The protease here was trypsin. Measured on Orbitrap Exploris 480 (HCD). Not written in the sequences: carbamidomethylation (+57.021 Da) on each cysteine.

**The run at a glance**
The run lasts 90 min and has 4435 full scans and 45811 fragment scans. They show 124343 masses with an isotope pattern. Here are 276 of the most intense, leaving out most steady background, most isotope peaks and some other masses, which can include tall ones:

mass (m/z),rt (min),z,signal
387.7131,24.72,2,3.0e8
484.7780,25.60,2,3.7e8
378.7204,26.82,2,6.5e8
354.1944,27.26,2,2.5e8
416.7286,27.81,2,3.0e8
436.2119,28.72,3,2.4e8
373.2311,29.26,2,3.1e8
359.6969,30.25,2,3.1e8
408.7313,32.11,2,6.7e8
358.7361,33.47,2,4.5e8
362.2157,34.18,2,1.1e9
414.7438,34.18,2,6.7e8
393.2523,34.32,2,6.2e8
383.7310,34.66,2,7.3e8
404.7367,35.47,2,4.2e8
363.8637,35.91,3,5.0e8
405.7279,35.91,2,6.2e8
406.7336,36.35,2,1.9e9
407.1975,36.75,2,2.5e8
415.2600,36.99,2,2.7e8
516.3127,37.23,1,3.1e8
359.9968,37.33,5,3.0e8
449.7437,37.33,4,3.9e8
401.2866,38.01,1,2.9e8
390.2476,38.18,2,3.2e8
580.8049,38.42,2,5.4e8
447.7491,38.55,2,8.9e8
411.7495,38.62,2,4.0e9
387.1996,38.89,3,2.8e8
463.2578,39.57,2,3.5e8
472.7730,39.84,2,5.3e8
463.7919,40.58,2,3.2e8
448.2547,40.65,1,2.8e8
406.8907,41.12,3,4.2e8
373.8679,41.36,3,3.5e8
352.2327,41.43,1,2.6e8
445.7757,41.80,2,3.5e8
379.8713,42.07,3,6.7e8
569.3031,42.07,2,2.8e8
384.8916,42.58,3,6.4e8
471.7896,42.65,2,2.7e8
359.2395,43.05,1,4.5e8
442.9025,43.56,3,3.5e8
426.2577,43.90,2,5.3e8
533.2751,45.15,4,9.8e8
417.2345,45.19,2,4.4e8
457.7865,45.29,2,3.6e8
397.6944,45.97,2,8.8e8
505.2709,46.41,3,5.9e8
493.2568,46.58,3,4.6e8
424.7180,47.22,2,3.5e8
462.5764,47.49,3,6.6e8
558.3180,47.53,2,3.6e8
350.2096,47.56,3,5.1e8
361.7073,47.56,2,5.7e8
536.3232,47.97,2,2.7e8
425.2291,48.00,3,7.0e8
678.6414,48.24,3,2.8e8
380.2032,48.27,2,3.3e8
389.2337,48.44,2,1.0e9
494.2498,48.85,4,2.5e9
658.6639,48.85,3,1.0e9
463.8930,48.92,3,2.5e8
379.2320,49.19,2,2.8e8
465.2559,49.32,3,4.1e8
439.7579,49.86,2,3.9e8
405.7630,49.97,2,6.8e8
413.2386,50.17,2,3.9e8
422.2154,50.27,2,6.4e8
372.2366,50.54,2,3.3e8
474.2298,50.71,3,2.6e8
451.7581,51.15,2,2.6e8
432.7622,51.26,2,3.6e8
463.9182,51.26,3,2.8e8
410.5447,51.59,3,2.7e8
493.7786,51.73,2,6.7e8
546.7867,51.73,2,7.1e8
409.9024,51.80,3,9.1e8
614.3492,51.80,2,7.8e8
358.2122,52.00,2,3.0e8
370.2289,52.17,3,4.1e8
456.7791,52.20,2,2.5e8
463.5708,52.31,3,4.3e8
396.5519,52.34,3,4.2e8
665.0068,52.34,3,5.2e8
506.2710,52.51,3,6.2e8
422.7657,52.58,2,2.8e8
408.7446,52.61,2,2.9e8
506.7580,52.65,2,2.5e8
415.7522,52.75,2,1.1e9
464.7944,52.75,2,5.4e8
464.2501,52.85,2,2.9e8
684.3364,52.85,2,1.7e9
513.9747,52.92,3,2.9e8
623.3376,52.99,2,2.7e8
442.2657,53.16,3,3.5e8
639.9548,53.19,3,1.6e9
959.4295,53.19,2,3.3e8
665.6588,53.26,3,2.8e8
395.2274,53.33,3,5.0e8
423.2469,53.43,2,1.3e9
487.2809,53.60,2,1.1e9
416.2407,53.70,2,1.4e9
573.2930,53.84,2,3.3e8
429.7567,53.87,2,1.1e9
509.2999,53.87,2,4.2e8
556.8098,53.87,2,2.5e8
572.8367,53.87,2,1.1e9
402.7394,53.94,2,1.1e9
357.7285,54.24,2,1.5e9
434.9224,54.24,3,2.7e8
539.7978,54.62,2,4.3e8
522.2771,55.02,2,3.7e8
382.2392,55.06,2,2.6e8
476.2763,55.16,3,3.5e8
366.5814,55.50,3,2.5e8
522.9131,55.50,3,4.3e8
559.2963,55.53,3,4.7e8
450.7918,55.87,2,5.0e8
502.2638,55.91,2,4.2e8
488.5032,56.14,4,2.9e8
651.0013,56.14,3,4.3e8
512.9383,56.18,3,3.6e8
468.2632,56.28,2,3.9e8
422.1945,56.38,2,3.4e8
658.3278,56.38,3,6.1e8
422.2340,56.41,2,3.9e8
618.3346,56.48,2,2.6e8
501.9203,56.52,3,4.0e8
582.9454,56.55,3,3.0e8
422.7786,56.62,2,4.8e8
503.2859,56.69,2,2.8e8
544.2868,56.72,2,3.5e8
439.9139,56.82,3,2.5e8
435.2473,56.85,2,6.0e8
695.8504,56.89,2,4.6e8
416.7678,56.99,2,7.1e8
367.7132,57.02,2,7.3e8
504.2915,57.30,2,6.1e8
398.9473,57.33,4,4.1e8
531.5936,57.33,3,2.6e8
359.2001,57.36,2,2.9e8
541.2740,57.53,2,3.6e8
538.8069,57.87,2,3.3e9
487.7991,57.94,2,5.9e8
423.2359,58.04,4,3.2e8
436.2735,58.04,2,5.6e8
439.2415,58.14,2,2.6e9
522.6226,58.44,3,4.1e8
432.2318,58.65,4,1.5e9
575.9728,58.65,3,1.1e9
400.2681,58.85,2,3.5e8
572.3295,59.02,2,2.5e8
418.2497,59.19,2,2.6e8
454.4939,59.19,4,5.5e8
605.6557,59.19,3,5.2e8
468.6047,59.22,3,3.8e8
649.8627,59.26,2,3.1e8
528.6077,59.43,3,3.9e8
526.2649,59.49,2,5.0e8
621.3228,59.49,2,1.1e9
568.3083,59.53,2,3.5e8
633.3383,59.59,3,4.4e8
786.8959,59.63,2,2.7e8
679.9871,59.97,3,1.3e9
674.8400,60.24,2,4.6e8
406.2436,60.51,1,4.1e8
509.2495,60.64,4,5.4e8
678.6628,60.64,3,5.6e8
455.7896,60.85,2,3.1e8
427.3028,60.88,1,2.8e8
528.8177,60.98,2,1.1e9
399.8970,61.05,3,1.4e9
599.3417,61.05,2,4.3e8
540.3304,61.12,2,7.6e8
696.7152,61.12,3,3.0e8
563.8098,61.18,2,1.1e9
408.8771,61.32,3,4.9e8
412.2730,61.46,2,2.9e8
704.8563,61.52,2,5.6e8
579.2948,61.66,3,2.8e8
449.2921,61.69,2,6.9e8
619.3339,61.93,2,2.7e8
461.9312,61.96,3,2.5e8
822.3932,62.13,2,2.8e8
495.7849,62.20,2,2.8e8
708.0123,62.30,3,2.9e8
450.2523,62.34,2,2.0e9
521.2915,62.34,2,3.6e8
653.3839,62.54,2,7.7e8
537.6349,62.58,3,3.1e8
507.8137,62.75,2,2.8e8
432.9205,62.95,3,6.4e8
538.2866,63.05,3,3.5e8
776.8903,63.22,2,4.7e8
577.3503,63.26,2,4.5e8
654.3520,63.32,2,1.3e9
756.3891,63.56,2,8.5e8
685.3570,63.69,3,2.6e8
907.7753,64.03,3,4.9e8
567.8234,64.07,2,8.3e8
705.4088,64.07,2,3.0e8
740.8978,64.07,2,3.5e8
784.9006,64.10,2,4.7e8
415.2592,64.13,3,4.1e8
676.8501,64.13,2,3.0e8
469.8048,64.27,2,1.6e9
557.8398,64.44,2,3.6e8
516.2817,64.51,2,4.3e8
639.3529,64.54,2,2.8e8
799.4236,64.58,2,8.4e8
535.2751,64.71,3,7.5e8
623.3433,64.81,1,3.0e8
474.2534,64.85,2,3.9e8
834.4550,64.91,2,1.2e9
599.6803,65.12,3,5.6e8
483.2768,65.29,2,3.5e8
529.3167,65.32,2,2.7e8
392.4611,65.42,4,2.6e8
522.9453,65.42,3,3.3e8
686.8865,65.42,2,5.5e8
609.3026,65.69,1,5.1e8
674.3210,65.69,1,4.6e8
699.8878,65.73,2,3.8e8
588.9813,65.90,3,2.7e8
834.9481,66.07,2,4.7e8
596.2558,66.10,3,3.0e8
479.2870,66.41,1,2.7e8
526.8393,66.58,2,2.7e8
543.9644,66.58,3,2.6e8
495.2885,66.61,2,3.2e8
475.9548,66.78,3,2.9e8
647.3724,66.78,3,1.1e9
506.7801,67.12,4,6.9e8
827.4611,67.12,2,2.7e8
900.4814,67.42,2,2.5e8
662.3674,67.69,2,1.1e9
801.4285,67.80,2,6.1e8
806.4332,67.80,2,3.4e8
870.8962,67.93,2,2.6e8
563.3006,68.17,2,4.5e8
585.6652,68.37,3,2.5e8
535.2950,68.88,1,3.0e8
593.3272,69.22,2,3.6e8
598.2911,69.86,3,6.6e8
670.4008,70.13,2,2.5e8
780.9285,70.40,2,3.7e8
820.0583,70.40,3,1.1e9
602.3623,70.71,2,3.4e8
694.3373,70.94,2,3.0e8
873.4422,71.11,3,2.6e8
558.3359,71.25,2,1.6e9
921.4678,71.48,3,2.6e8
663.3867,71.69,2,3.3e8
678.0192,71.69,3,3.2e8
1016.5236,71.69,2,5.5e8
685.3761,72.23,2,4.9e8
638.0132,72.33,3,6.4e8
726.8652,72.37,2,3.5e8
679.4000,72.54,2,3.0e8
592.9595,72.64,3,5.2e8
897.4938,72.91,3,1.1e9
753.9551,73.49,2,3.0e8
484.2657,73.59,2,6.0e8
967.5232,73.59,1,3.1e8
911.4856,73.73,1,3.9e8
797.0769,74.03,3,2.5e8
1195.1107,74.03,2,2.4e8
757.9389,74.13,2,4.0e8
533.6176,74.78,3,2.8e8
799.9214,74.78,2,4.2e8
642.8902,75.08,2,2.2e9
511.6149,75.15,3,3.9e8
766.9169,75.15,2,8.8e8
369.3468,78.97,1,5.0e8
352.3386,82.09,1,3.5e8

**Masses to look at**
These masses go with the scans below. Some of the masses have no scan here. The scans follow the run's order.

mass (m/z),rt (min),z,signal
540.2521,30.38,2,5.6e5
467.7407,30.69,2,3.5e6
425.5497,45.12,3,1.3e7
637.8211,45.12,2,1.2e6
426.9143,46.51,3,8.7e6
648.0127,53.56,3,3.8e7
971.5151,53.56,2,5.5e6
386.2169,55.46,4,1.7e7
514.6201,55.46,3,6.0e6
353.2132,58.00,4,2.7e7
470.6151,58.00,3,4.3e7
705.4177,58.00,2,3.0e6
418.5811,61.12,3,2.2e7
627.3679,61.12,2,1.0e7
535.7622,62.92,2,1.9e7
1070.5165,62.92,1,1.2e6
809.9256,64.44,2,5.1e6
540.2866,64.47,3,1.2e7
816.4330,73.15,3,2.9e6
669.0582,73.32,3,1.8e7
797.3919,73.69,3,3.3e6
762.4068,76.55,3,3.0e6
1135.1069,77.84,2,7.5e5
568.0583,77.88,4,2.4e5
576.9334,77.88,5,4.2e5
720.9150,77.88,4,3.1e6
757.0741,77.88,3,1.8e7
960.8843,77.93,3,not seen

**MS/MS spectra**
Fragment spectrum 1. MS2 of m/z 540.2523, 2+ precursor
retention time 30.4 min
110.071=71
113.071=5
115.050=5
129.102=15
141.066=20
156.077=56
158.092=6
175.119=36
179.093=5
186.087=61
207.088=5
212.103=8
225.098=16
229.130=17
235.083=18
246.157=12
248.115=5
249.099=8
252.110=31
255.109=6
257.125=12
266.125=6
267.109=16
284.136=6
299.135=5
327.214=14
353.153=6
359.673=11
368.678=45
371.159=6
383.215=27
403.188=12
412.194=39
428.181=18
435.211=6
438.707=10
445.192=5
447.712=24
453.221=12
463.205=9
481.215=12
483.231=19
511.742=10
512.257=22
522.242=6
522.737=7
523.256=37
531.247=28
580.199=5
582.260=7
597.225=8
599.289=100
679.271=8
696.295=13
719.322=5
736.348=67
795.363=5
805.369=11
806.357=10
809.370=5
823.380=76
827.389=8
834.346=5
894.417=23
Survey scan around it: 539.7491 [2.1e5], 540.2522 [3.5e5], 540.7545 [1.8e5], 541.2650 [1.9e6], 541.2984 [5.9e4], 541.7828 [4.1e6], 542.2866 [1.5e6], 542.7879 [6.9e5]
Sequence: GGAASHSEHAR (0.99)
Interpreted peaks: immonium H at 110.071, b2 at 115.050, a3 at 158.092, y1 at 175.119, b3 at 186.087, int. SH-18 at 207.088, int. SH at 225.098, y2-17 at 229.130, y2 at 246.157, int. EH-18 at 249.099, b4 at 257.125, int. EH at 267.109, y6-18(2+) at 359.673, y6(2+) at 368.678, y3 at 383.215, y7-18(2+) at 403.188, y7(2+) at 412.194, y8-18(2+) at 438.707, y8(2+) at 447.712, a6 at 453.221, b6-18 at 463.205, b6 at 481.215, y9(2+) at 483.231, y10(2+) at 511.742, y4 at 512.257, prec-18(2+) at 531.247, y5-17 at 582.260, y5 at 599.289, y6-17 at 719.322, y6 at 736.348, y7-18 at 805.369, y7-17 at 806.357, y7 at 823.380, b9 at 834.346, y8 at 894.417

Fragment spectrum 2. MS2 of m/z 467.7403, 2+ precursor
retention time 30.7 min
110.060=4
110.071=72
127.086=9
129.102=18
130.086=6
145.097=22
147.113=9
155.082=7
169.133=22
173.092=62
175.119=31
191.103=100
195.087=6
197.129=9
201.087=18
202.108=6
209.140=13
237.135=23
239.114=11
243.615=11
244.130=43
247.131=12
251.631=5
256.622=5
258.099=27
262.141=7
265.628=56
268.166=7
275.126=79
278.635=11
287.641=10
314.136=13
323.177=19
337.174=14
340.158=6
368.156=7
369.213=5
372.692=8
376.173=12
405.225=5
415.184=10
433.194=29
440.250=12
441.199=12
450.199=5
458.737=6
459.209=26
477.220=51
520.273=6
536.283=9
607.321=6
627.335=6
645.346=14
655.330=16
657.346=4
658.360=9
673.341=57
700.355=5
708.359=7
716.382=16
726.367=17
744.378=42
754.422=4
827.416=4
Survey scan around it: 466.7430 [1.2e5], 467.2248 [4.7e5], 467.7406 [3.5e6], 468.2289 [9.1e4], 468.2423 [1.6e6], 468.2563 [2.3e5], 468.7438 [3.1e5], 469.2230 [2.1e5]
Sequence: HHTTPVATA (0.99)
Interpreted peaks: immonium H at 110.071, int. PV-28 at 169.133, y2-18 at 173.092, y2 at 191.103, int. PV at 197.129, b4(2+) at 239.114, y3-18 at 244.130, a2 at 247.131, y3 at 262.141, int. PVA at 268.166, b2 at 275.126, b5-18(2+) at 278.635, b5(2+) at 287.641, b6(2+) at 337.174, int. TPVA at 369.213, b7(2+) at 372.692, b3 at 376.173, y5-18 at 440.250, prec-18(2+) at 458.737, b4-18 at 459.209, b4 at 477.220, a6 at 645.346, b6-18 at 655.330, b6 at 673.341, a7 at 716.382, b7-18 at 726.367, b7 at 744.378, b8-18 at 827.416

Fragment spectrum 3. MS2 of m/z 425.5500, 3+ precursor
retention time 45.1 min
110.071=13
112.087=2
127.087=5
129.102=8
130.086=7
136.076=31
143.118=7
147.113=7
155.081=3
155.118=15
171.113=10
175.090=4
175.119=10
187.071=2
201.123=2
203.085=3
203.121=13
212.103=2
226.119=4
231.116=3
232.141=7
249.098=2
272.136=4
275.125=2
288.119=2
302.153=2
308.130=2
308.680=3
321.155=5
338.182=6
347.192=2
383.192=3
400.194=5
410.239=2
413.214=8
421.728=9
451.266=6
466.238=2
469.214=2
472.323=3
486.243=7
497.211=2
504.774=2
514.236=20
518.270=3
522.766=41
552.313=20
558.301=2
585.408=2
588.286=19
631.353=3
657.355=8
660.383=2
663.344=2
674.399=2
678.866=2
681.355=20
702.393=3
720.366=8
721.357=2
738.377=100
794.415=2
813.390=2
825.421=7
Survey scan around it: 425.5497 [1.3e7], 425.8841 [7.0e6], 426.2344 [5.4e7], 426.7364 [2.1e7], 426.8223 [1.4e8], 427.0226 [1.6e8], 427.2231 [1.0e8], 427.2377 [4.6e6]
Sequence: VMAMPERVEGR (0.99)
Interpreted peaks: immonium R-17 at 112.087, y1 at 175.119, a2 at 203.121, b2 at 231.116, y2 at 232.141, b3 at 302.153, y5(2+) at 308.680, y7-17(2+) at 413.214, y7(2+) at 421.728, y9(2+) at 522.766, y10(2+) at 588.286, y7-17 at 825.421

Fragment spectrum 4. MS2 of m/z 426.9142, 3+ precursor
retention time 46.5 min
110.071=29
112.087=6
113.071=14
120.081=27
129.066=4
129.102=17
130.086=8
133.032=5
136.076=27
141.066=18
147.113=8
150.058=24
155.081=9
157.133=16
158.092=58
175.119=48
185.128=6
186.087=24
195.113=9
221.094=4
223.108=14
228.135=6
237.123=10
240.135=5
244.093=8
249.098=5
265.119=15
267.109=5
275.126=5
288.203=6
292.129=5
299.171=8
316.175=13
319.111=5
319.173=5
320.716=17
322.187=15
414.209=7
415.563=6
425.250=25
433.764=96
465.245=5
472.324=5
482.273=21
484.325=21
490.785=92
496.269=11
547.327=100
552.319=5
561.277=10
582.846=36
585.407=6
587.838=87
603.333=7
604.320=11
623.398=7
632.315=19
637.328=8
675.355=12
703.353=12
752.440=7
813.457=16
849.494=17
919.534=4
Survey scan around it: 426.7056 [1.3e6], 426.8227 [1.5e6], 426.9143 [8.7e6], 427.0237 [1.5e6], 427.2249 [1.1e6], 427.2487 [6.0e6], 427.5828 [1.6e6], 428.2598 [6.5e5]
Sequence: NALNPERPVLR (0.99)
Interpreted peaks: immonium R-17 at 112.087, int. AL-28 at 157.133, a2 at 158.092, y1 at 175.119, int. AL at 185.128, b2 at 186.087, int. LN at 228.135, y2 at 288.203, b3 at 299.171, y5(2+) at 320.716, y7-17(2+) at 425.250, y7(2+) at 433.764, y8-17(2+) at 482.273, y4 at 484.325, y8(2+) at 490.785, b9(2+) at 496.269, y9(2+) at 547.327, y10(2+) at 582.846, y5-17 at 623.398, y6-17 at 752.440, y7-17 at 849.494

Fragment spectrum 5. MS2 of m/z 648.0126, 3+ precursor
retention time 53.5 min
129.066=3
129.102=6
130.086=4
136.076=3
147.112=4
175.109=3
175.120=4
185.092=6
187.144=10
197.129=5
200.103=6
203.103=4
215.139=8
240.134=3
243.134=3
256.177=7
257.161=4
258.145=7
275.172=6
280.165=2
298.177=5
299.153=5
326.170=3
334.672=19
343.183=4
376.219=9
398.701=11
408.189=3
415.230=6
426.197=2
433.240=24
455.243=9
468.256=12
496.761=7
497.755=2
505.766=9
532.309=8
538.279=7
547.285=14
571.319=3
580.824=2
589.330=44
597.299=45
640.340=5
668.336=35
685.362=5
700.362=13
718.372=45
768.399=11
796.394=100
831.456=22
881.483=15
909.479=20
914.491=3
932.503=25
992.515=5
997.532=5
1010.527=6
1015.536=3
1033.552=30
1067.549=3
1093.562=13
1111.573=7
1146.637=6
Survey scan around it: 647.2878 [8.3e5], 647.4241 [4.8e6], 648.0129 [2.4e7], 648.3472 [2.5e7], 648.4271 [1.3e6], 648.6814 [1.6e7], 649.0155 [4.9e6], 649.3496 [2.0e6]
Sequence: RVPDEAQITTIEGVGTQK (0.99)
Interpreted peaks: y1-18 at 129.102, y1-17 at 130.086, y1 at 147.112, int. TT-28 at 175.109, int. TT-18 at 185.092, int. IT-28 at 187.144, int. VP at 197.129, int. AQ at 200.103, int. TT at 203.103, int. IT at 215.139, int. IE at 243.134, b2 at 256.177, y2-18 at 257.161, y2-17 at 258.145, y2 at 275.172, b5(2+) at 299.153, b6(2+) at 334.672, y3 at 376.219, b7(2+) at 398.701, y4-18 at 415.230, y4 at 433.240, b8(2+) at 455.243, b4 at 468.256, b9-18(2+) at 496.761, b9(2+) at 505.766, y5 at 532.309, b10-18(2+) at 547.285, y6-18 at 571.319, y6 at 589.330, b5 at 597.299, a6 at 640.340, b6 at 668.336, y7-18 at 700.362, y7 at 718.372, a7 at 768.399, b7 at 796.394, y8 at 831.456, a8 at 881.483, b8 at 909.479, y9-18 at 914.491, y9 at 932.503, b9-18 at 992.515, b9 at 1010.527, y10-18 at 1015.536, y10 at 1033.552, b10-18 at 1093.562, b10 at 1111.573, y11 at 1146.637

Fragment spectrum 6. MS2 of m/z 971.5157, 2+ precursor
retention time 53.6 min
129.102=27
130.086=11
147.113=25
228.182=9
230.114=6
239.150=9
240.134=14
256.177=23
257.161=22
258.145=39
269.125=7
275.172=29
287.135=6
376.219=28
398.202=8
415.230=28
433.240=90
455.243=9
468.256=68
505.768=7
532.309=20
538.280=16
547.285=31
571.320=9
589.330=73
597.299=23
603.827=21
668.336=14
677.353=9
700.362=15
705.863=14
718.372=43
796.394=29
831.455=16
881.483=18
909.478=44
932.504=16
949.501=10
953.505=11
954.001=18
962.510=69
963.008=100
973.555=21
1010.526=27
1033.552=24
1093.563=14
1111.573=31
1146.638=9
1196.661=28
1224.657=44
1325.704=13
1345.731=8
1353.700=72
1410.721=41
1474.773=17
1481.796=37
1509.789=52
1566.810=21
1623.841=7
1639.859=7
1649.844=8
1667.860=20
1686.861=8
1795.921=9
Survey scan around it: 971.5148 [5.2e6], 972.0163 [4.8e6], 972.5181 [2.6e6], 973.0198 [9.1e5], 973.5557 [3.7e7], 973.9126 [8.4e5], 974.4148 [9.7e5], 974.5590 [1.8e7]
The same neutral mass as scan 5, at another charge and at about the same time. The peaks in common include that scan's y4, y5, y6, y7, y8, y9, y10 and y11.
Sequence: RVPDEAQITTIEGVGTQK (0.99)
Interpreted peaks: y1-18 at 129.102, y1-17 at 130.086, y1 at 147.113, a2 at 228.182, int. TQ at 230.114, b2-17 at 239.150, b2 at 256.177, y2-18 at 257.161, y2-17 at 258.145, int. GTQ-18 at 269.125, y2 at 275.172, int. GTQ at 287.135, y3 at 376.219, y4-18 at 415.230, y4 at 433.240, b4 at 468.256, b9(2+) at 505.768, y5 at 532.309, b10-18(2+) at 547.285, y6-18 at 571.320, y6 at 589.330, b5 at 597.299, b11-18(2+) at 603.827, b6 at 668.336, b12(2+) at 677.353, y7-18 at 700.362, b13(2+) at 705.863, y7 at 718.372, b7 at 796.394, y8 at 831.455, a8 at 881.483, b8 at 909.478, y9 at 932.504, prec-18(2+) at 962.510, prec-17(2+) at 963.008, b9 at 1010.526, y10 at 1033.552, b10-18 at 1093.563, b10 at 1111.573, y11 at 1146.638, a11 at 1196.661, b11 at 1224.657, a12 at 1325.704, y13 at 1345.731, b12 at 1353.700, b13 at 1410.721, y14 at 1474.773, a14 at 1481.796, b14 at 1509.789, b15 at 1566.810, a16 at 1639.859, b16-18 at 1649.844, b16 at 1667.860, y16 at 1686.861, b17 at 1795.921

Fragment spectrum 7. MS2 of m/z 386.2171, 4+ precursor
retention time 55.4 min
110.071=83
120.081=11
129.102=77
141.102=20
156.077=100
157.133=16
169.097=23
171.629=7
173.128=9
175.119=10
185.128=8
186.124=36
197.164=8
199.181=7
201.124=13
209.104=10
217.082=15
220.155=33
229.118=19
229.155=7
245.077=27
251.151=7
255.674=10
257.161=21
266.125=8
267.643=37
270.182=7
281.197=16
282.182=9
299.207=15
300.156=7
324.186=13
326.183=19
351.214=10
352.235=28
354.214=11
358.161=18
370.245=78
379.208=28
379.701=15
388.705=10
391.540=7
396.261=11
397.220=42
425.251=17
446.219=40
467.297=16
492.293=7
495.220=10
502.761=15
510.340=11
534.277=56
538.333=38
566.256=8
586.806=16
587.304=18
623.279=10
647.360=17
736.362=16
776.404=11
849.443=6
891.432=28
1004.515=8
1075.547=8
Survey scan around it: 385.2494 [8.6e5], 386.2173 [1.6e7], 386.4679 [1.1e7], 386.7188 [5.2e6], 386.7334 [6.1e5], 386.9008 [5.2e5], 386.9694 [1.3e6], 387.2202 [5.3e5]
Sequence: AGKLPALDEIHAGLH (0.99)
Interpreted peaks: immonium H at 110.071, b3-18(2+) at 120.081, int. PA-28 at 141.102, y1 at 156.077, int. AL-28 at 157.133, int. PA at 169.097, int. AL at 185.128, int. GK at 186.124, int. LD-28 at 201.124, int. HA at 209.104, int. DE-28 at 217.082, int. LD at 229.118, int. DE at 245.077, y2-18 at 251.151, b3 at 257.161, int. HAG at 266.125, y5(2+) at 267.643, int. LPA at 282.182, int. GKL at 299.207, int. ALD at 300.156, y6(2+) at 324.186, y3 at 326.183, b4-18 at 352.235, int. LDE at 358.161, b4 at 370.245, y4-18 at 379.208, y7-18(2+) at 379.701, y7(2+) at 388.705, y11(3+) at 391.540, int. GKLP at 396.261, y4 at 397.220, y8(2+) at 446.219, b5 at 467.297, int. DEIH at 495.220, y9(2+) at 502.761, a6 at 510.340, y5 at 534.277, b6 at 538.333, y11(2+) at 586.806, y11(2+)+i at 587.304, y6 at 647.360, y7 at 776.404, y8 at 891.432, y9 at 1004.515, y10 at 1075.547

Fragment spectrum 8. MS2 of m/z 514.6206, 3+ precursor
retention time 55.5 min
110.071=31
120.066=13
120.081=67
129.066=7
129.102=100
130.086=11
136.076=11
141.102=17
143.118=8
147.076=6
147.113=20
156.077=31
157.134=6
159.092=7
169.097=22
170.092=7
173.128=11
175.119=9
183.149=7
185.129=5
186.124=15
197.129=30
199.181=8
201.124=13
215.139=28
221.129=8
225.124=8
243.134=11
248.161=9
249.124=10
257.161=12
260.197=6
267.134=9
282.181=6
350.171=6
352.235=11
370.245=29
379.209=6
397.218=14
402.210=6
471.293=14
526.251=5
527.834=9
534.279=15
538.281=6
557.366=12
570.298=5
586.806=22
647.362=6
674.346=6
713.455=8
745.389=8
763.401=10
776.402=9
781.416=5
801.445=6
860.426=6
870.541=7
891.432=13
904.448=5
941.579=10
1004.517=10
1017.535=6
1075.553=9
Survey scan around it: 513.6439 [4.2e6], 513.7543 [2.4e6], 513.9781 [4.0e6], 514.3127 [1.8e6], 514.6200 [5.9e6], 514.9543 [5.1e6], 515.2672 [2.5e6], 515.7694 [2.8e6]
Same neutral mass as scan 7, at another charge and at about the same time. Recurring here: that scan's y4, y5, y6, y7, y8, y9, y10 and y11(2+).
Sequence: AGKLPALDEIHAGLH (0.99)
Interpreted peaks: immonium H at 110.071, b3-18(2+) at 120.081, b2 at 129.066, y1 at 156.077, b3 at 257.161, int. LPA at 282.181, b4-18 at 352.235, b4 at 370.245, y4-18 at 379.209, y4 at 397.218, int. PALDE at 526.251, y5 at 534.279, y10(2+) at 538.281, y11(2+) at 586.806, y6 at 647.362, y7 at 776.402, y8 at 891.432, y9 at 1004.517, y10 at 1075.553

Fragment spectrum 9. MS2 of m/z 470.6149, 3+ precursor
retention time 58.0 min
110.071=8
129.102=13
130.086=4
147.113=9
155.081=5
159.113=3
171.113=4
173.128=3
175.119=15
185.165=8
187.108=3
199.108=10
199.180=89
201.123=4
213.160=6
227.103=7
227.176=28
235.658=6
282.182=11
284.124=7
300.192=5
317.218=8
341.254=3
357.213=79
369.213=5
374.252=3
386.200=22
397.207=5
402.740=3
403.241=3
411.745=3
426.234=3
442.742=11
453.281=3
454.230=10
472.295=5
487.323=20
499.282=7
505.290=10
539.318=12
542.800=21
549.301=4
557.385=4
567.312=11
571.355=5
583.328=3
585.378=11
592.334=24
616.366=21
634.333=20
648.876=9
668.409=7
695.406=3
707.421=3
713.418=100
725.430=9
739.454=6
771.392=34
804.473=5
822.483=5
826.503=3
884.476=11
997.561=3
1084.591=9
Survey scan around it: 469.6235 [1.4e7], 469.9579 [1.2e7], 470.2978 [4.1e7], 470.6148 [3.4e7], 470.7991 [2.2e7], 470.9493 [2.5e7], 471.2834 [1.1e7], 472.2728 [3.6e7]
Sequence: ILVSLLHEMAKR (0.99)
Interpreted peaks: immonium H at 110.071, int. VS-28 at 159.113, int. SL-28 at 173.128, y1 at 175.119, int. LV-28 at 185.165, int. VS at 187.108, a2 at 199.180, int. SL at 201.123, int. LV at 213.160, b2 at 227.176, int. LVS-18 at 282.182, int. LVS at 300.192, y3 at 374.252, y6(2+) at 386.200, y7(2+) at 442.742, y8(2+) at 499.282, y4 at 505.290, y9(2+) at 542.800, y10-18(2+) at 583.328, y10(2+) at 592.334, y5 at 634.333, y11(2+) at 648.876, y6 at 771.392, y7 at 884.476, y8 at 997.561, y9 at 1084.591
Probable co-eluting peptide: KLVMIPGPTPVVR (3+, m/z 469.62): b3 at 341.254, b4 at 472.295, y5 at 571.355, b5 at 585.378, y6 at 668.409, y7 at 725.430, b7 at 739.454, y8 at 822.483

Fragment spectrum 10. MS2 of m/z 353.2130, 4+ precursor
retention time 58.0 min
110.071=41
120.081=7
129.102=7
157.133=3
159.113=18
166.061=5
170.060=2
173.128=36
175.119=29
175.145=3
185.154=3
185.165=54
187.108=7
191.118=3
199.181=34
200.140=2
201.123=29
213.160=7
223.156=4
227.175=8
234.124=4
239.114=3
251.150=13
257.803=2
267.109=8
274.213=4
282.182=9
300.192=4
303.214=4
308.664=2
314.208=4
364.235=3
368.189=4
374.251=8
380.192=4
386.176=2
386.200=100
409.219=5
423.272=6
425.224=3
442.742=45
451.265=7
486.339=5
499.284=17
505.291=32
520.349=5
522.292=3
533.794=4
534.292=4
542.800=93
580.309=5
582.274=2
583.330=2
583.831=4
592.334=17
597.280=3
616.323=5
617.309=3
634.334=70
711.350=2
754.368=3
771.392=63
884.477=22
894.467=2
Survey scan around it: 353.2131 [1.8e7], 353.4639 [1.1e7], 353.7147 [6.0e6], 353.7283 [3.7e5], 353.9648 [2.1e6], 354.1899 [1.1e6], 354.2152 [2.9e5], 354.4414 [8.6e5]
Same neutral mass as scan 9, in a different charge state and at about the same time. The peaks in common include that scan's y5, y6, y6(2+), y7, y7(2+), y8(2+), y9(2+) and y10(2+).
Sequence: ILVSLLHEMAKR (0.99)
Interpreted peaks: immonium H at 110.071, int. VS-28 at 159.113, int. SL-28 at 173.128, y1 at 175.119, int. LV-28 at 185.165, int. VS at 187.108, a2 at 199.181, int. AK at 200.140, int. SL at 201.123, int. LV at 213.160, int. LH-28 at 223.156, b2 at 227.175, int. HE-28 at 239.114, int. LH at 251.150, y6(3+) at 257.803, int. HE at 267.109, int. LVS-18 at 282.182, int. LVS at 300.192, y2 at 303.214, y5-18(2+) at 308.664, int. SLL at 314.208, int. LLH at 364.235, y3 at 374.251, int. LHE at 380.192, y6(2+) at 386.200, y7(2+) at 442.742, int. SLLH at 451.265, y8(2+) at 499.284, y4 at 505.291, y9-18(2+) at 533.794, y9-17(2+) at 534.292, y9(2+) at 542.800, y10-18(2+) at 583.330, y10(2+) at 592.334, y5-18 at 616.323, y5-17 at 617.309, y5 at 634.334, y6-17 at 754.368, y6 at 771.392, y7 at 884.477

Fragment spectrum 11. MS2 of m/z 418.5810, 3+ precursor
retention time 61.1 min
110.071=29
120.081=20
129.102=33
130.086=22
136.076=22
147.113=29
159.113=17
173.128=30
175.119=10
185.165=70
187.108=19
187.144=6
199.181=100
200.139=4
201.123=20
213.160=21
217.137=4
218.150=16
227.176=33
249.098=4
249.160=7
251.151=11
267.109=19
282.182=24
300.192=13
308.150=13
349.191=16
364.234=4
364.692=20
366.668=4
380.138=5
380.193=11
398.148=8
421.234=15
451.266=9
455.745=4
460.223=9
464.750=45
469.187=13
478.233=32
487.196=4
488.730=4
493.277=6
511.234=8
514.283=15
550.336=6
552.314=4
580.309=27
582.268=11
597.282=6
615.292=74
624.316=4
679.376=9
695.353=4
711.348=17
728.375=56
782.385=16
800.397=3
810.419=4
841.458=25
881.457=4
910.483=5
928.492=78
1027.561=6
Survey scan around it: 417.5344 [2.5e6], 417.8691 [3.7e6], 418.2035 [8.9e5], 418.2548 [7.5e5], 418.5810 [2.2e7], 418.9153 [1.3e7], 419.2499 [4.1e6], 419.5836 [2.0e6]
Compared with scan 9, this peptide measures about 156.10 Da lighter. The peaks in common include scan 9's b2. Moved by the same mass, divided by the ion's charge: scan 9's y3 to 218.150 (y2 here), y4 to 349.191 (y3 here), y5 to 478.233 (y4 here), y6 to 615.292 (y5 here), y6(2+) to 308.150 (y5(2+) here).
Sequence: ILVSLLHEMAK (0.99)
Interpreted peaks: immonium H at 110.071, y1-18 at 129.102, y1-17 at 130.086, y1 at 147.113, int. VS-28 at 159.113, int. LV-28 at 185.165, int. VS at 187.108, a2 at 199.181, y2-18 at 200.139, y2-17 at 201.123, int. LV at 213.160, y2 at 218.150, b2 at 227.176, int. HE-18 at 249.098, int. LH at 251.151, int. HE at 267.109, int. LVS-18 at 282.182, int. LVS at 300.192, y5(2+) at 308.150, y3 at 349.191, int. LLH at 364.234, y6(2+) at 364.692, int. HEM-18 at 380.138, int. LHE at 380.193, int. HEM at 398.148, y7(2+) at 421.234, int. SLLH at 451.266, y8-18(2+) at 455.745, y4-18 at 460.223, y8(2+) at 464.750, int. HEMA at 469.187, y4 at 478.233, int. LLHE at 493.277, int. LHEM at 511.234, y9(2+) at 514.283, y5-18 at 597.282, y5 at 615.292, y6-17 at 711.348, y6 at 728.375, y7 at 841.458, y8-18 at 910.483, y8 at 928.492, y9 at 1027.561

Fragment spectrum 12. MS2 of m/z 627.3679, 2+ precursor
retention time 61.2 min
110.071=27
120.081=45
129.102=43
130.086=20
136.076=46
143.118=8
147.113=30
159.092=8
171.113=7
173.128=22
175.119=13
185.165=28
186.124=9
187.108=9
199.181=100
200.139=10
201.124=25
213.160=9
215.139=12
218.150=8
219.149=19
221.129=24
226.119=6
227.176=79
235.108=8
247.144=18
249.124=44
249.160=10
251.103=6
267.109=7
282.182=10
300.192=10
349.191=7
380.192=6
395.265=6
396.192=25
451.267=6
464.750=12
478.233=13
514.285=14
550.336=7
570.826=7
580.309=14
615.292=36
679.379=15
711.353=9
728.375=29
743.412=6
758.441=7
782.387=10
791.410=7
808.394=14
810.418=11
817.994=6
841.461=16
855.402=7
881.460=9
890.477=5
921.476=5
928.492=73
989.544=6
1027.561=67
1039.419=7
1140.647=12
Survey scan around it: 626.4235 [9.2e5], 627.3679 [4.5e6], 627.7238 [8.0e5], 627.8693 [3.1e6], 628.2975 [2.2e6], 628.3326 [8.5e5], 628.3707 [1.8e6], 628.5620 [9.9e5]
Same neutral mass as scan 11, at another charge and at about the same time. The peaks in common include scan 11's y4, y5, y6, y7, y8, y8(2+), y9 and y9(2+).
Sequence: ILVSLLHEMAK (0.99)
Interpreted peaks: immonium H at 110.071, y1-18 at 129.102, y1-17 at 130.086, y1 at 147.113, int. LV-28 at 185.165, int. VS at 187.108, a2 at 199.181, y2-18 at 200.139, y2-17 at 201.124, int. LV at 213.160, y2 at 218.150, b2 at 227.176, int. HE at 267.109, int. LVS-18 at 282.182, int. LVS at 300.192, y3 at 349.191, int. LHE at 380.192, b4-18 at 395.265, int. SLLH at 451.267, y8(2+) at 464.750, y4 at 478.233, y9(2+) at 514.285, y10(2+) at 570.826, y5 at 615.292, y6-17 at 711.353, y6 at 728.375, y7 at 841.461, y8 at 928.492, y9 at 1027.561, y10 at 1140.647

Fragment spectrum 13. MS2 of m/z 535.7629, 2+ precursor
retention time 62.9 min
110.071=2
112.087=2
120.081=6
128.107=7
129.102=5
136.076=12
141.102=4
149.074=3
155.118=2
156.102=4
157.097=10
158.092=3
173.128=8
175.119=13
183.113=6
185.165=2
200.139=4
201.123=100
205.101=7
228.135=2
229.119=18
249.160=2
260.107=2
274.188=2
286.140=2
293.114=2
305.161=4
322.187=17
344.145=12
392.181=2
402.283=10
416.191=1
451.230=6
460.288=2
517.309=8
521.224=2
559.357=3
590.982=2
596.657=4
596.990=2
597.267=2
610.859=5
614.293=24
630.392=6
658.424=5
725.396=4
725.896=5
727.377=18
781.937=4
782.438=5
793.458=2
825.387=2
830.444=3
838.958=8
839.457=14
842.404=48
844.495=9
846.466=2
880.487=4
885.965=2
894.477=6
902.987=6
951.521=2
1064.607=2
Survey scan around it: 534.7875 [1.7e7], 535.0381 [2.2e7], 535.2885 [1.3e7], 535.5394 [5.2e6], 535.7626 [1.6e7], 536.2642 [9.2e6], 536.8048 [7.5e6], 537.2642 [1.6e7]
Sequence: DIDIYEFR (0.98)
Interpreted peaks: immonium R-17 at 112.087, immonium F at 120.081, immonium Y at 136.076, y1-17 at 158.092, y1 at 175.119, a2 at 201.123, b2 at 229.119, int. YE at 293.114, y2-17 at 305.161, y2 at 322.187, b3 at 344.145, int. DIY at 392.181, y3 at 451.230, int. DIYE at 521.224, y4-17 at 597.267, y4 at 614.293, y5 at 727.377, y6 at 842.404

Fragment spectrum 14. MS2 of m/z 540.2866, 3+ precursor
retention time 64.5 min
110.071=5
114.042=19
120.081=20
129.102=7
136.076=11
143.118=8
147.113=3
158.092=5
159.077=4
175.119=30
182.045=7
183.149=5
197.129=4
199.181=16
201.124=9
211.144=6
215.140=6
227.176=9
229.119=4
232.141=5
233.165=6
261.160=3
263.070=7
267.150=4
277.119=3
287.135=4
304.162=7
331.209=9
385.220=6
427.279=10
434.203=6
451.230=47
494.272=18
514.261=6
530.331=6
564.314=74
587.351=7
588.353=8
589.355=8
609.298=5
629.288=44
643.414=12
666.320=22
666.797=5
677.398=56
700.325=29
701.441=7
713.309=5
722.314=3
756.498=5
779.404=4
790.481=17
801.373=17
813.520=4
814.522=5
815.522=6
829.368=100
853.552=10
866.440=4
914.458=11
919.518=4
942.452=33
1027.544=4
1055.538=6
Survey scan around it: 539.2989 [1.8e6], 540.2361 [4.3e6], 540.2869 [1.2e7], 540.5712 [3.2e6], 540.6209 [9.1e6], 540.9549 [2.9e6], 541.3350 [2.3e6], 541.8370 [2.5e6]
Sequence: RLDEDAEIILFER (0.99)
Interpreted peaks: immonium F at 120.081, y1-17 at 158.092, y1 at 175.119, int. II-28 at 199.181, int. LD-28 at 201.124, int. II at 227.176, int. LD at 229.119, int. LF-28 at 233.165, int. LF at 261.160, int. FE at 277.119, y2-17 at 287.135, y2 at 304.162, b3 at 385.220, y3-17 at 434.203, y3 at 451.230, b4 at 514.261, y4 at 564.314, b5 at 629.288, y5 at 677.398, b6 at 700.325, y6 at 790.481, a7 at 801.373, b7 at 829.368, a8 at 914.458, y7 at 919.518, b8 at 942.452, a9 at 1027.544, b9 at 1055.538

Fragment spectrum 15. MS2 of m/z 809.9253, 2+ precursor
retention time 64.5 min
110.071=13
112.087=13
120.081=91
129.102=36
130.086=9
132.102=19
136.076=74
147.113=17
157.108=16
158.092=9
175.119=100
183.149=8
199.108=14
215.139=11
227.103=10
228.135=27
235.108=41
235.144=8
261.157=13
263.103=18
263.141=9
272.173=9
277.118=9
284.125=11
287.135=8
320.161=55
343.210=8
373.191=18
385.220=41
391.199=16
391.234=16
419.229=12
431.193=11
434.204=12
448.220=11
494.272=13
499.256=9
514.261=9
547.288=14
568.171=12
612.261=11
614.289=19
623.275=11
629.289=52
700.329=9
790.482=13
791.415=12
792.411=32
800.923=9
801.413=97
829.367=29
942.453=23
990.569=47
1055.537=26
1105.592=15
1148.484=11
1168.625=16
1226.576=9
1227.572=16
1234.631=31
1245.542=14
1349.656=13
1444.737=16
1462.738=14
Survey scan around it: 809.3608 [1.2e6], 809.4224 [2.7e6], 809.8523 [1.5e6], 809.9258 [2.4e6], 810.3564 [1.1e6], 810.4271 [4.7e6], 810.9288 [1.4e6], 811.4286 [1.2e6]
The same neutral mass as scan 14, at another charge and at about the same time. Shared peaks include scan 14's b4, b5, b6, b7, b8, b9, y1 and y6.
Sequence: RLDEDAEIILFER (0.99)
Interpreted peaks: immonium R-17 at 112.087, immonium F at 120.081, y1-18 at 157.108, y1-17 at 158.092, y1 at 175.119, int. FE at 277.118, y2-17 at 287.135, b3 at 385.220, y3-17 at 434.204, b4 at 514.261, y4-17 at 547.288, b5-17 at 612.261, b5 at 629.289, b6 at 700.329, y6 at 790.482, prec-18(2+) at 800.923, prec-17(2+) at 801.413, b7 at 829.367, b8 at 942.453, y8 at 990.569, b9 at 1055.537, y9 at 1105.592, b10 at 1168.625, y10 at 1234.631, y11 at 1349.656, b12 at 1444.737, y12 at 1462.738

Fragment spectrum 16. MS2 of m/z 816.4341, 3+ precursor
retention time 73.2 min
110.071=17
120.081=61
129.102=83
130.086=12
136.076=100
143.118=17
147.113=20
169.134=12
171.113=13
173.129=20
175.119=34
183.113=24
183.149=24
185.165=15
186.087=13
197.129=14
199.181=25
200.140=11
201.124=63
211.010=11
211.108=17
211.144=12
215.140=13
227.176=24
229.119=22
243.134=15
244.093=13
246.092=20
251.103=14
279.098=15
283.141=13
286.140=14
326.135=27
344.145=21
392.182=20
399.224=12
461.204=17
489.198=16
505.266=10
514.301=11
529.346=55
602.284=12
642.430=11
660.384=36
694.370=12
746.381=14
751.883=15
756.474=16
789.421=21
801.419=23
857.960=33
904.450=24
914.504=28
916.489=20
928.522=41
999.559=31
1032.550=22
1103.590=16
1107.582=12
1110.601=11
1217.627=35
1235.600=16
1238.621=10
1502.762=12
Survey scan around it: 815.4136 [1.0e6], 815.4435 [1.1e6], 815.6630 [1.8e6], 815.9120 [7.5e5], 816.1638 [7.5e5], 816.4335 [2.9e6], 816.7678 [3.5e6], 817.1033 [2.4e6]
Sequence: EVDYLIIVDAVNAKDEPGAIFR (0.99)
Interpreted peaks: immonium F at 120.081, immonium Y at 136.076, int. AV-28 at 143.118, int. AV at 171.113, y1 at 175.119, int. NA at 186.087, int. LI-28 at 199.181, int. AK at 200.140, a2 at 201.124, b2-18 at 211.108, int. LI at 227.176, b2 at 229.119, int. DY-28 at 251.103, int. DY at 279.098, int. VDA at 286.140, b3-18 at 326.135, b3 at 344.145, int. DYL at 392.182, int. IVDA at 399.224, b4-18 at 489.198, int. DYLI at 505.266, b5-18 at 602.284, y6 at 660.384, y13(2+) at 694.370, y14(2+) at 751.883, y7 at 789.421, y15(2+) at 801.419, y16(2+) at 857.960, y8 at 904.450, y17(2+) at 914.504, y9 at 1032.550, y10 at 1103.590, y11 at 1217.627, y14 at 1502.762

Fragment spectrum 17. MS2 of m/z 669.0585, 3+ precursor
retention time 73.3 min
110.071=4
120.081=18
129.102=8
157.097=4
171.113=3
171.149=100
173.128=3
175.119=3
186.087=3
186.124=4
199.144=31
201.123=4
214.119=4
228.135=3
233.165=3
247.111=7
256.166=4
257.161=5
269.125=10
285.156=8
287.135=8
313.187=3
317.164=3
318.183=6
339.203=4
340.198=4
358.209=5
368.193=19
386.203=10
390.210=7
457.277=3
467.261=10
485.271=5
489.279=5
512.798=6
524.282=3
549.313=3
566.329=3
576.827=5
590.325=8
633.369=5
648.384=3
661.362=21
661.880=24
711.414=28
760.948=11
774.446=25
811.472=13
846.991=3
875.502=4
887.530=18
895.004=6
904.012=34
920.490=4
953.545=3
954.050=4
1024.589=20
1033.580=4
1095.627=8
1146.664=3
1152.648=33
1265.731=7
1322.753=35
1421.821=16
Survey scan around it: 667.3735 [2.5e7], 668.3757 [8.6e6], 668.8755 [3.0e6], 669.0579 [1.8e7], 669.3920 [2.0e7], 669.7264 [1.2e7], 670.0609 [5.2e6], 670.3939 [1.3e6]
Sequence: VVGGATVVGLGAHLIATVASGR (0.99)
Interpreted peaks: immonium H at 110.071, int. VG-28 at 129.102, int. VG at 157.097, int. GL at 171.113, a2 at 171.149, int. TV-28 at 173.128, y1 at 175.119, int. GGA at 186.087, b2 at 199.144, int. TV at 201.123, int. VGG at 214.119, int. GLG at 228.135, b3 at 256.166, int. VGGA at 285.156, int. GGAT at 287.135, b4 at 313.187, y4 at 390.210, a6 at 457.277, b6-18 at 467.261, b6 at 485.271, y5 at 489.279, y10(2+) at 512.798, b7-18 at 566.329, y12(2+) at 576.827, y6 at 590.325, y13(2+) at 633.369, y7 at 661.362, y14(2+) at 661.880, y15(2+) at 711.414, y16(2+) at 760.948, y8 at 774.446, y17(2+) at 811.472, y18(2+) at 846.991, y19(2+) at 875.502, y9 at 887.530, y20-18(2+) at 895.004, y20(2+) at 904.012, y21(2+) at 953.545, y21(2+)+i at 954.050, y10 at 1024.589, y11 at 1095.627, y12 at 1152.648, y13 at 1265.731, y14 at 1322.753, y15 at 1421.821

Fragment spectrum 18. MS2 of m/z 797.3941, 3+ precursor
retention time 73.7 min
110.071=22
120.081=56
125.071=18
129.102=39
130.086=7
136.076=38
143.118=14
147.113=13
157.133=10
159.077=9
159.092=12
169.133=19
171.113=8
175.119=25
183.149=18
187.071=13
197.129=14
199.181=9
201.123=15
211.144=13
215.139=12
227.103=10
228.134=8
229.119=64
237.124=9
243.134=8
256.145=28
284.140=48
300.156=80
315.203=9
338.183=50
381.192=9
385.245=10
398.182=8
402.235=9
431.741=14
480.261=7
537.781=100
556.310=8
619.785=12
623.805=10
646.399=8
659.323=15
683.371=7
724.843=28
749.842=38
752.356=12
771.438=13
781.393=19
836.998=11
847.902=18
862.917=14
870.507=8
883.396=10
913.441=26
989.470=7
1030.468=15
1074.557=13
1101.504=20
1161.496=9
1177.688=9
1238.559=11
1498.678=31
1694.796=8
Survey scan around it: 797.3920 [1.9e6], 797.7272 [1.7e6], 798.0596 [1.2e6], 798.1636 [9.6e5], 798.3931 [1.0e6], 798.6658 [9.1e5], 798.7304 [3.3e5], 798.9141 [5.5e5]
Sequence: LDALPWPVPYHAFMGEIDYR (0.99)
Interpreted peaks: immonium H at 110.071, immonium F at 120.081, immonium Y at 136.076, int. DA-28 at 159.077, immonium W at 159.092, int. PV-28 at 169.133, y1 at 175.119, int. LP-28 at 183.149, int. DA at 187.071, int. PV at 197.129, a2 at 201.123, int. LP at 211.144, int. EI-28 at 215.139, b2 at 229.119, int. EI at 243.134, int. PW-28 at 256.145, int. PW at 284.140, b3 at 300.156, y2 at 338.183, int. PWP at 381.192, int. PYH at 398.182, int. PWPV at 480.261, y10(2+) at 619.785, y12(2+) at 749.842, y6 at 752.356, y14(2+) at 847.902, y7 at 883.396, y16(2+) at 989.470, y8 at 1030.468, y9 at 1101.504, y10 at 1238.559, y12 at 1498.678, y14 at 1694.796

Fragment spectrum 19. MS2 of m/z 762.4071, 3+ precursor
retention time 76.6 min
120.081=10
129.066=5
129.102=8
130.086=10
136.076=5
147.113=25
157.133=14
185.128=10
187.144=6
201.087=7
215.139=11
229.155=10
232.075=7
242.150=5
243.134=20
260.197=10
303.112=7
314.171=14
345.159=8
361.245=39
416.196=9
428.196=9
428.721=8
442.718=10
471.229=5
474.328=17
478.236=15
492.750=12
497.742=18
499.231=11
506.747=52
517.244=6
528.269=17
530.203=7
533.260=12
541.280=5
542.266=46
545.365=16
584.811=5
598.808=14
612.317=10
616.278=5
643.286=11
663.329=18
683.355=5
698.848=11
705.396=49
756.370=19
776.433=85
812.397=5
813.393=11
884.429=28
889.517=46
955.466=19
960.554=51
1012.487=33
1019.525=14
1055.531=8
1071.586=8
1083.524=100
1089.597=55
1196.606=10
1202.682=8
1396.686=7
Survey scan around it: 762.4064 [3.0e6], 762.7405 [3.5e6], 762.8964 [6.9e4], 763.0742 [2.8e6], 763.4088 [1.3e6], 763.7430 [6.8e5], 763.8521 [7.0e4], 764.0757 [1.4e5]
Sequence: SM[Oxidation]TGHLLGAAGAIEAIACALTIK (0.99)
Interpreted peaks: int. GA at 129.066, y1-18 at 129.102, y1-17 at 130.086, y1 at 147.113, int. AI-28 at 157.133, int. AI at 185.128, int. LT-28 at 187.144, int. EA at 201.087, int. LT at 215.139, y4-17(2+) at 229.155, int. AC at 232.075, int. LGA at 242.150, int. IE at 243.134, y2 at 260.197, int. ACA at 303.112, int. AIE at 314.171, int. IAC at 345.159, y3 at 361.245, int. AIAC at 416.196, b9(2+) at 442.718, y4 at 474.328, b10(2+) at 478.236, b11-18(2+) at 497.742, b11(2+) at 506.747, b5 at 530.203, b12-18(2+) at 533.260, b12(2+) at 542.266, y5 at 545.365, b13(2+) at 598.808, b6 at 643.286, b14(2+) at 663.329, b15(2+) at 698.848, y6 at 705.396, b7 at 756.370, y7 at 776.433, b8 at 813.393, b9 at 884.429, y8 at 889.517, b10 at 955.466, y9 at 960.554, b11 at 1012.487, b12-64 at 1019.525, a12 at 1055.531, y10-18 at 1071.586, b12 at 1083.524, y10 at 1089.597, b13 at 1196.606, y11 at 1202.682, b15 at 1396.686

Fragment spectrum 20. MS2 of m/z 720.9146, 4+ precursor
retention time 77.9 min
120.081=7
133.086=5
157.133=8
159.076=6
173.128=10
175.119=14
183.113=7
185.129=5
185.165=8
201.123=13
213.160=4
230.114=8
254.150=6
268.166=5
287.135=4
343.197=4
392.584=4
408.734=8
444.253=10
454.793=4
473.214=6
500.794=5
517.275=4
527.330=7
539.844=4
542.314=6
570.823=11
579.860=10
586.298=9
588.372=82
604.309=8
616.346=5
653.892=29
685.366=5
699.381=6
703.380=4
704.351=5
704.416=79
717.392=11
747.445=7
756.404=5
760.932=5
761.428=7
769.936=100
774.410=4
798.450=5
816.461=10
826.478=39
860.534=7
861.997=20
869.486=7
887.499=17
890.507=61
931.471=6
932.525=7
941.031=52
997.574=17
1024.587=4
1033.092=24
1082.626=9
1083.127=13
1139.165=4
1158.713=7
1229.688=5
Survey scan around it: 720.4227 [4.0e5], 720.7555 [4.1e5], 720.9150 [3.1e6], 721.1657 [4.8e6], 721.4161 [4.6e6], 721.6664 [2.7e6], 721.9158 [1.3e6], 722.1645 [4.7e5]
Sequence: LSAGAGFLVAITGAIMTMPGLPKRPAALR (0.99)
Interpreted peaks: immonium F at 120.081, int. AI-28 at 157.133, int. SA at 159.076, a2 at 173.128, y1 at 175.119, b2-18 at 183.113, int. AI at 185.129, int. LV-28 at 185.165, b2 at 201.123, int. LV at 213.160, int. TGA at 230.114, b3-18 at 254.150, int. PGL at 268.166, int. SAGA at 287.135, int. AITG at 343.197, y11(3+) at 392.584, y8(2+) at 454.793, y5 at 527.330, y10(2+) at 539.844, y11-17(2+) at 579.860, b7-18 at 586.298, y11(2+) at 588.372, b7 at 604.309, y12(2+) at 653.892, b8-18 at 699.381, y13(2+) at 704.416, b8 at 717.392, y14-18(2+) at 760.932, y14-17(2+) at 761.428, y14(2+) at 769.936, b9-18 at 798.450, b9 at 816.461, y15(2+) at 826.478, y16(2+) at 861.997, b10-18 at 869.486, b10 at 887.499, y17(2+) at 890.507, y18-17(2+) at 932.525, y18(2+) at 941.031, y19(2+) at 997.574, y20-17(2+) at 1024.587, y20(2+) at 1033.092, y21(2+) at 1082.626, y21(2+)+i at 1083.127, y22(2+) at 1139.165, y11-17 at 1158.713, b14 at 1229.688

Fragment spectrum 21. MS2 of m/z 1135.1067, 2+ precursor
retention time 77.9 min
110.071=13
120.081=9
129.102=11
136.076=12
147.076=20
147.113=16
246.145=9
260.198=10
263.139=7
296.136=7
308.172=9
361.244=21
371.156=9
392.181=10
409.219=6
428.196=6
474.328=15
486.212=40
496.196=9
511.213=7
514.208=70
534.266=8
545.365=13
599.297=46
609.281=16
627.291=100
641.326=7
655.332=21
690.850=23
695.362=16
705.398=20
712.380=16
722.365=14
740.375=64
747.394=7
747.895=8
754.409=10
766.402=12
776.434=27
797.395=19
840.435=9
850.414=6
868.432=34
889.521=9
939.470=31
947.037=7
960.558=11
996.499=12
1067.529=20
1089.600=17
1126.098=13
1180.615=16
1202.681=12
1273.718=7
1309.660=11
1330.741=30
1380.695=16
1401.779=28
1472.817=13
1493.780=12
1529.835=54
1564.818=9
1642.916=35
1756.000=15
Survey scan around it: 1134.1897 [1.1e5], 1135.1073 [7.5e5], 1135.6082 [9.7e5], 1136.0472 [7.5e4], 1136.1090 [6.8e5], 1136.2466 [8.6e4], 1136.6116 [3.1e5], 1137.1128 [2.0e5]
Compared with scan 19, this peptide measures about 16.00 Da lighter. Shared peaks include that scan's y4, y5, y6, y7, y8, y9, y10 and y11. Moved by the same mass: scan 19's b5 to 514.208, b6 to 627.291, b7 to 740.375, b8 to 797.395, b9 to 868.432.
Sequence: SMTGHLLGAAGAIEAIACALTIK (0.99)
Interpreted peaks: immonium H at 110.071, y1-18 at 129.102, y1 at 147.113, y2 at 260.198, int. TGH at 296.136, int. GHL at 308.172, y3 at 361.244, int. TGHL at 409.219, y4 at 474.328, a5 at 486.212, b5-18 at 496.196, b5 at 514.208, b12(2+) at 534.266, y5 at 545.365, a6 at 599.297, b6-18 at 609.281, b6 at 627.291, b14(2+) at 655.332, b15(2+) at 690.850, y6 at 705.398, a7 at 712.380, b7-18 at 722.365, b7 at 740.375, b16(2+) at 747.394, b16(2+)+i at 747.895, y7 at 776.434, b8 at 797.395, a9 at 840.435, b9 at 868.432, y8 at 889.521, b10 at 939.470, y19(2+) at 947.037, y9 at 960.558, b11 at 996.499, b12 at 1067.529, y10 at 1089.600, prec-18(2+) at 1126.098, b13 at 1180.615, y11 at 1202.681, y12 at 1273.718, b14 at 1309.660, y13 at 1330.741, b15 at 1380.695, y14 at 1401.779, y15 at 1472.817, b16 at 1493.780, y16 at 1529.835, b17 at 1564.818, y17 at 1642.916, y18 at 1756.000

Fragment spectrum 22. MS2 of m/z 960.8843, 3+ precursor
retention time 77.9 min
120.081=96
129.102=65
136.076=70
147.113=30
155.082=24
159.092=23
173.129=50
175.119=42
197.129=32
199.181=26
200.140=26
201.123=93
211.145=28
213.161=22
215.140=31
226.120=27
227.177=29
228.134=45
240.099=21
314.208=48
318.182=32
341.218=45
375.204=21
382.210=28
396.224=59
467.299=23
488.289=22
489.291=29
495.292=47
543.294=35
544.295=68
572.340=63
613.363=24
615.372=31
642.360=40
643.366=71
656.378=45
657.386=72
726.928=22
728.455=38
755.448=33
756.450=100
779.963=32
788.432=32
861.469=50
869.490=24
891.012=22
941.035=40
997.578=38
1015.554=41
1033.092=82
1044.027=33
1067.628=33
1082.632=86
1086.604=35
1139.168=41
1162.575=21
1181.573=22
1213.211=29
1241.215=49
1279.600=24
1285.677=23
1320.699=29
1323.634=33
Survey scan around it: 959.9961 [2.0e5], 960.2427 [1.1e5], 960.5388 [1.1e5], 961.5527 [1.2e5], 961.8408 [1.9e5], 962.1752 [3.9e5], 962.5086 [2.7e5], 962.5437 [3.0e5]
The same neutral mass as scan 20, at another charge and at about the same time. The peaks in common include scan 20's b2, y1, y18(2+), y19(2+), y20(2+), y21(2+) and y22(2+).
Sequence: LSAGAGFLVAITGAIMTMPGLPKRPAALR (0.90)
Interpreted peaks: immonium F at 120.081, a2 at 173.129, y1 at 175.119, b2 at 201.123, int. GFL at 318.182, b5-18 at 382.210, b10-18 at 869.490, y18(2+) at 941.035, y19(2+) at 997.578, y20(2+) at 1033.092, y21(2+) at 1082.632, y22(2+) at 1139.168, y24(2+) at 1241.215

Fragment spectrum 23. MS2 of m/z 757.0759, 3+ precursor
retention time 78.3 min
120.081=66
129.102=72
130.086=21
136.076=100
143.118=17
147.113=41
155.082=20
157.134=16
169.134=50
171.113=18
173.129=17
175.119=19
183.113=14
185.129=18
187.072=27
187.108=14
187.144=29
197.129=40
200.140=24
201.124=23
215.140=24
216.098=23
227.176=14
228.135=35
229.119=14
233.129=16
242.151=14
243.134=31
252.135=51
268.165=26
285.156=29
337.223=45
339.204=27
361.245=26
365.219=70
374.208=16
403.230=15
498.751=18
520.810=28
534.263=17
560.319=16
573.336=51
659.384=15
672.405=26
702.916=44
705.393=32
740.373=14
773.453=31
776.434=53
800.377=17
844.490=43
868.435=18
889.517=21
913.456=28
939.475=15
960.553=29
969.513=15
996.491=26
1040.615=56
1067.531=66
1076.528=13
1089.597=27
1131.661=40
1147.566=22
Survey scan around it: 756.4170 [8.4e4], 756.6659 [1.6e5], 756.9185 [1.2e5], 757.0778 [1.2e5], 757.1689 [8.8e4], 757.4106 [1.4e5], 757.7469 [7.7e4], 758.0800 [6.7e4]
Same neutral mass as scan 21, at another charge and at about the same time. Recurring here: that scan's b12(2+), y1, y3, y6, y7, y8, y9 and y10.
Sequence: SMTGHLLGAAGAIEAIACALTIK (0.99)
Interpreted peaks: y1-18 at 129.102, y1-17 at 130.086, y1 at 147.113, int. LGA at 242.151, y3 at 361.245, b11(2+) at 498.751, b12(2+) at 534.263, y6 at 705.393, b7 at 740.373, y7 at 776.434, b9 at 868.435, y8 at 889.517, b10 at 939.475, y9 at 960.553, b11 at 996.491, b12 at 1067.531, y10 at 1089.597

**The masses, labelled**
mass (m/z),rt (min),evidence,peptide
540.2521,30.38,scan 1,GGAASHSEHAR
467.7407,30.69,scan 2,HHTTPVATA
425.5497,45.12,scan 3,VMAMPERVEGR
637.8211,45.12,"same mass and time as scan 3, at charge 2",VMAMPERVEGR
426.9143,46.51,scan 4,NALNPERPVLR
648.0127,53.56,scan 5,RVPDEAQITTIEGVGTQK
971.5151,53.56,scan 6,RVPDEAQITTIEGVGTQK
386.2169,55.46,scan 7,AGKLPALDEIHAGLH
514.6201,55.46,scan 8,AGKLPALDEIHAGLH
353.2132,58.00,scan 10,ILVSLLHEMAKR
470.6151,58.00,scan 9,ILVSLLHEMAKR
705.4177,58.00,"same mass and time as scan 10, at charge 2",ILVSLLHEMAKR
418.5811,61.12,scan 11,ILVSLLHEMAK
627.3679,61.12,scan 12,ILVSLLHEMAK
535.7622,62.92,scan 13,DIDIYEFR
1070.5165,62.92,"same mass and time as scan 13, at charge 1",DIDIYEFR
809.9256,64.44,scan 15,RLDEDAEIILFER
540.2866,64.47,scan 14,RLDEDAEIILFER
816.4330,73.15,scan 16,EVDYLIIVDAVNAKDEPGAIFR
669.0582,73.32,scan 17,VVGGATVVGLGAHLIATVASGR
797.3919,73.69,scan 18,LDALPWPVPYHAFMGEIDYR
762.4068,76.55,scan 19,SM[Oxidation]TGHLLGAAGAIEAIACALTIK
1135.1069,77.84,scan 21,SMTGHLLGAAGAIEAIACALTIK
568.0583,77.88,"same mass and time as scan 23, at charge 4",SMTGHLLGAAGAIEAIACALTIK
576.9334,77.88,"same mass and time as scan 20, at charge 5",LSAGAGFLVAITGAIMTMPGLPKRPAALR
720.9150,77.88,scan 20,LSAGAGFLVAITGAIMTMPGLPKRPAALR
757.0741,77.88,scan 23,SMTGHLLGAAGAIEAIACALTIK
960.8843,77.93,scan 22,LSAGAGFLVAITGAIMTMPGLPKRPAALR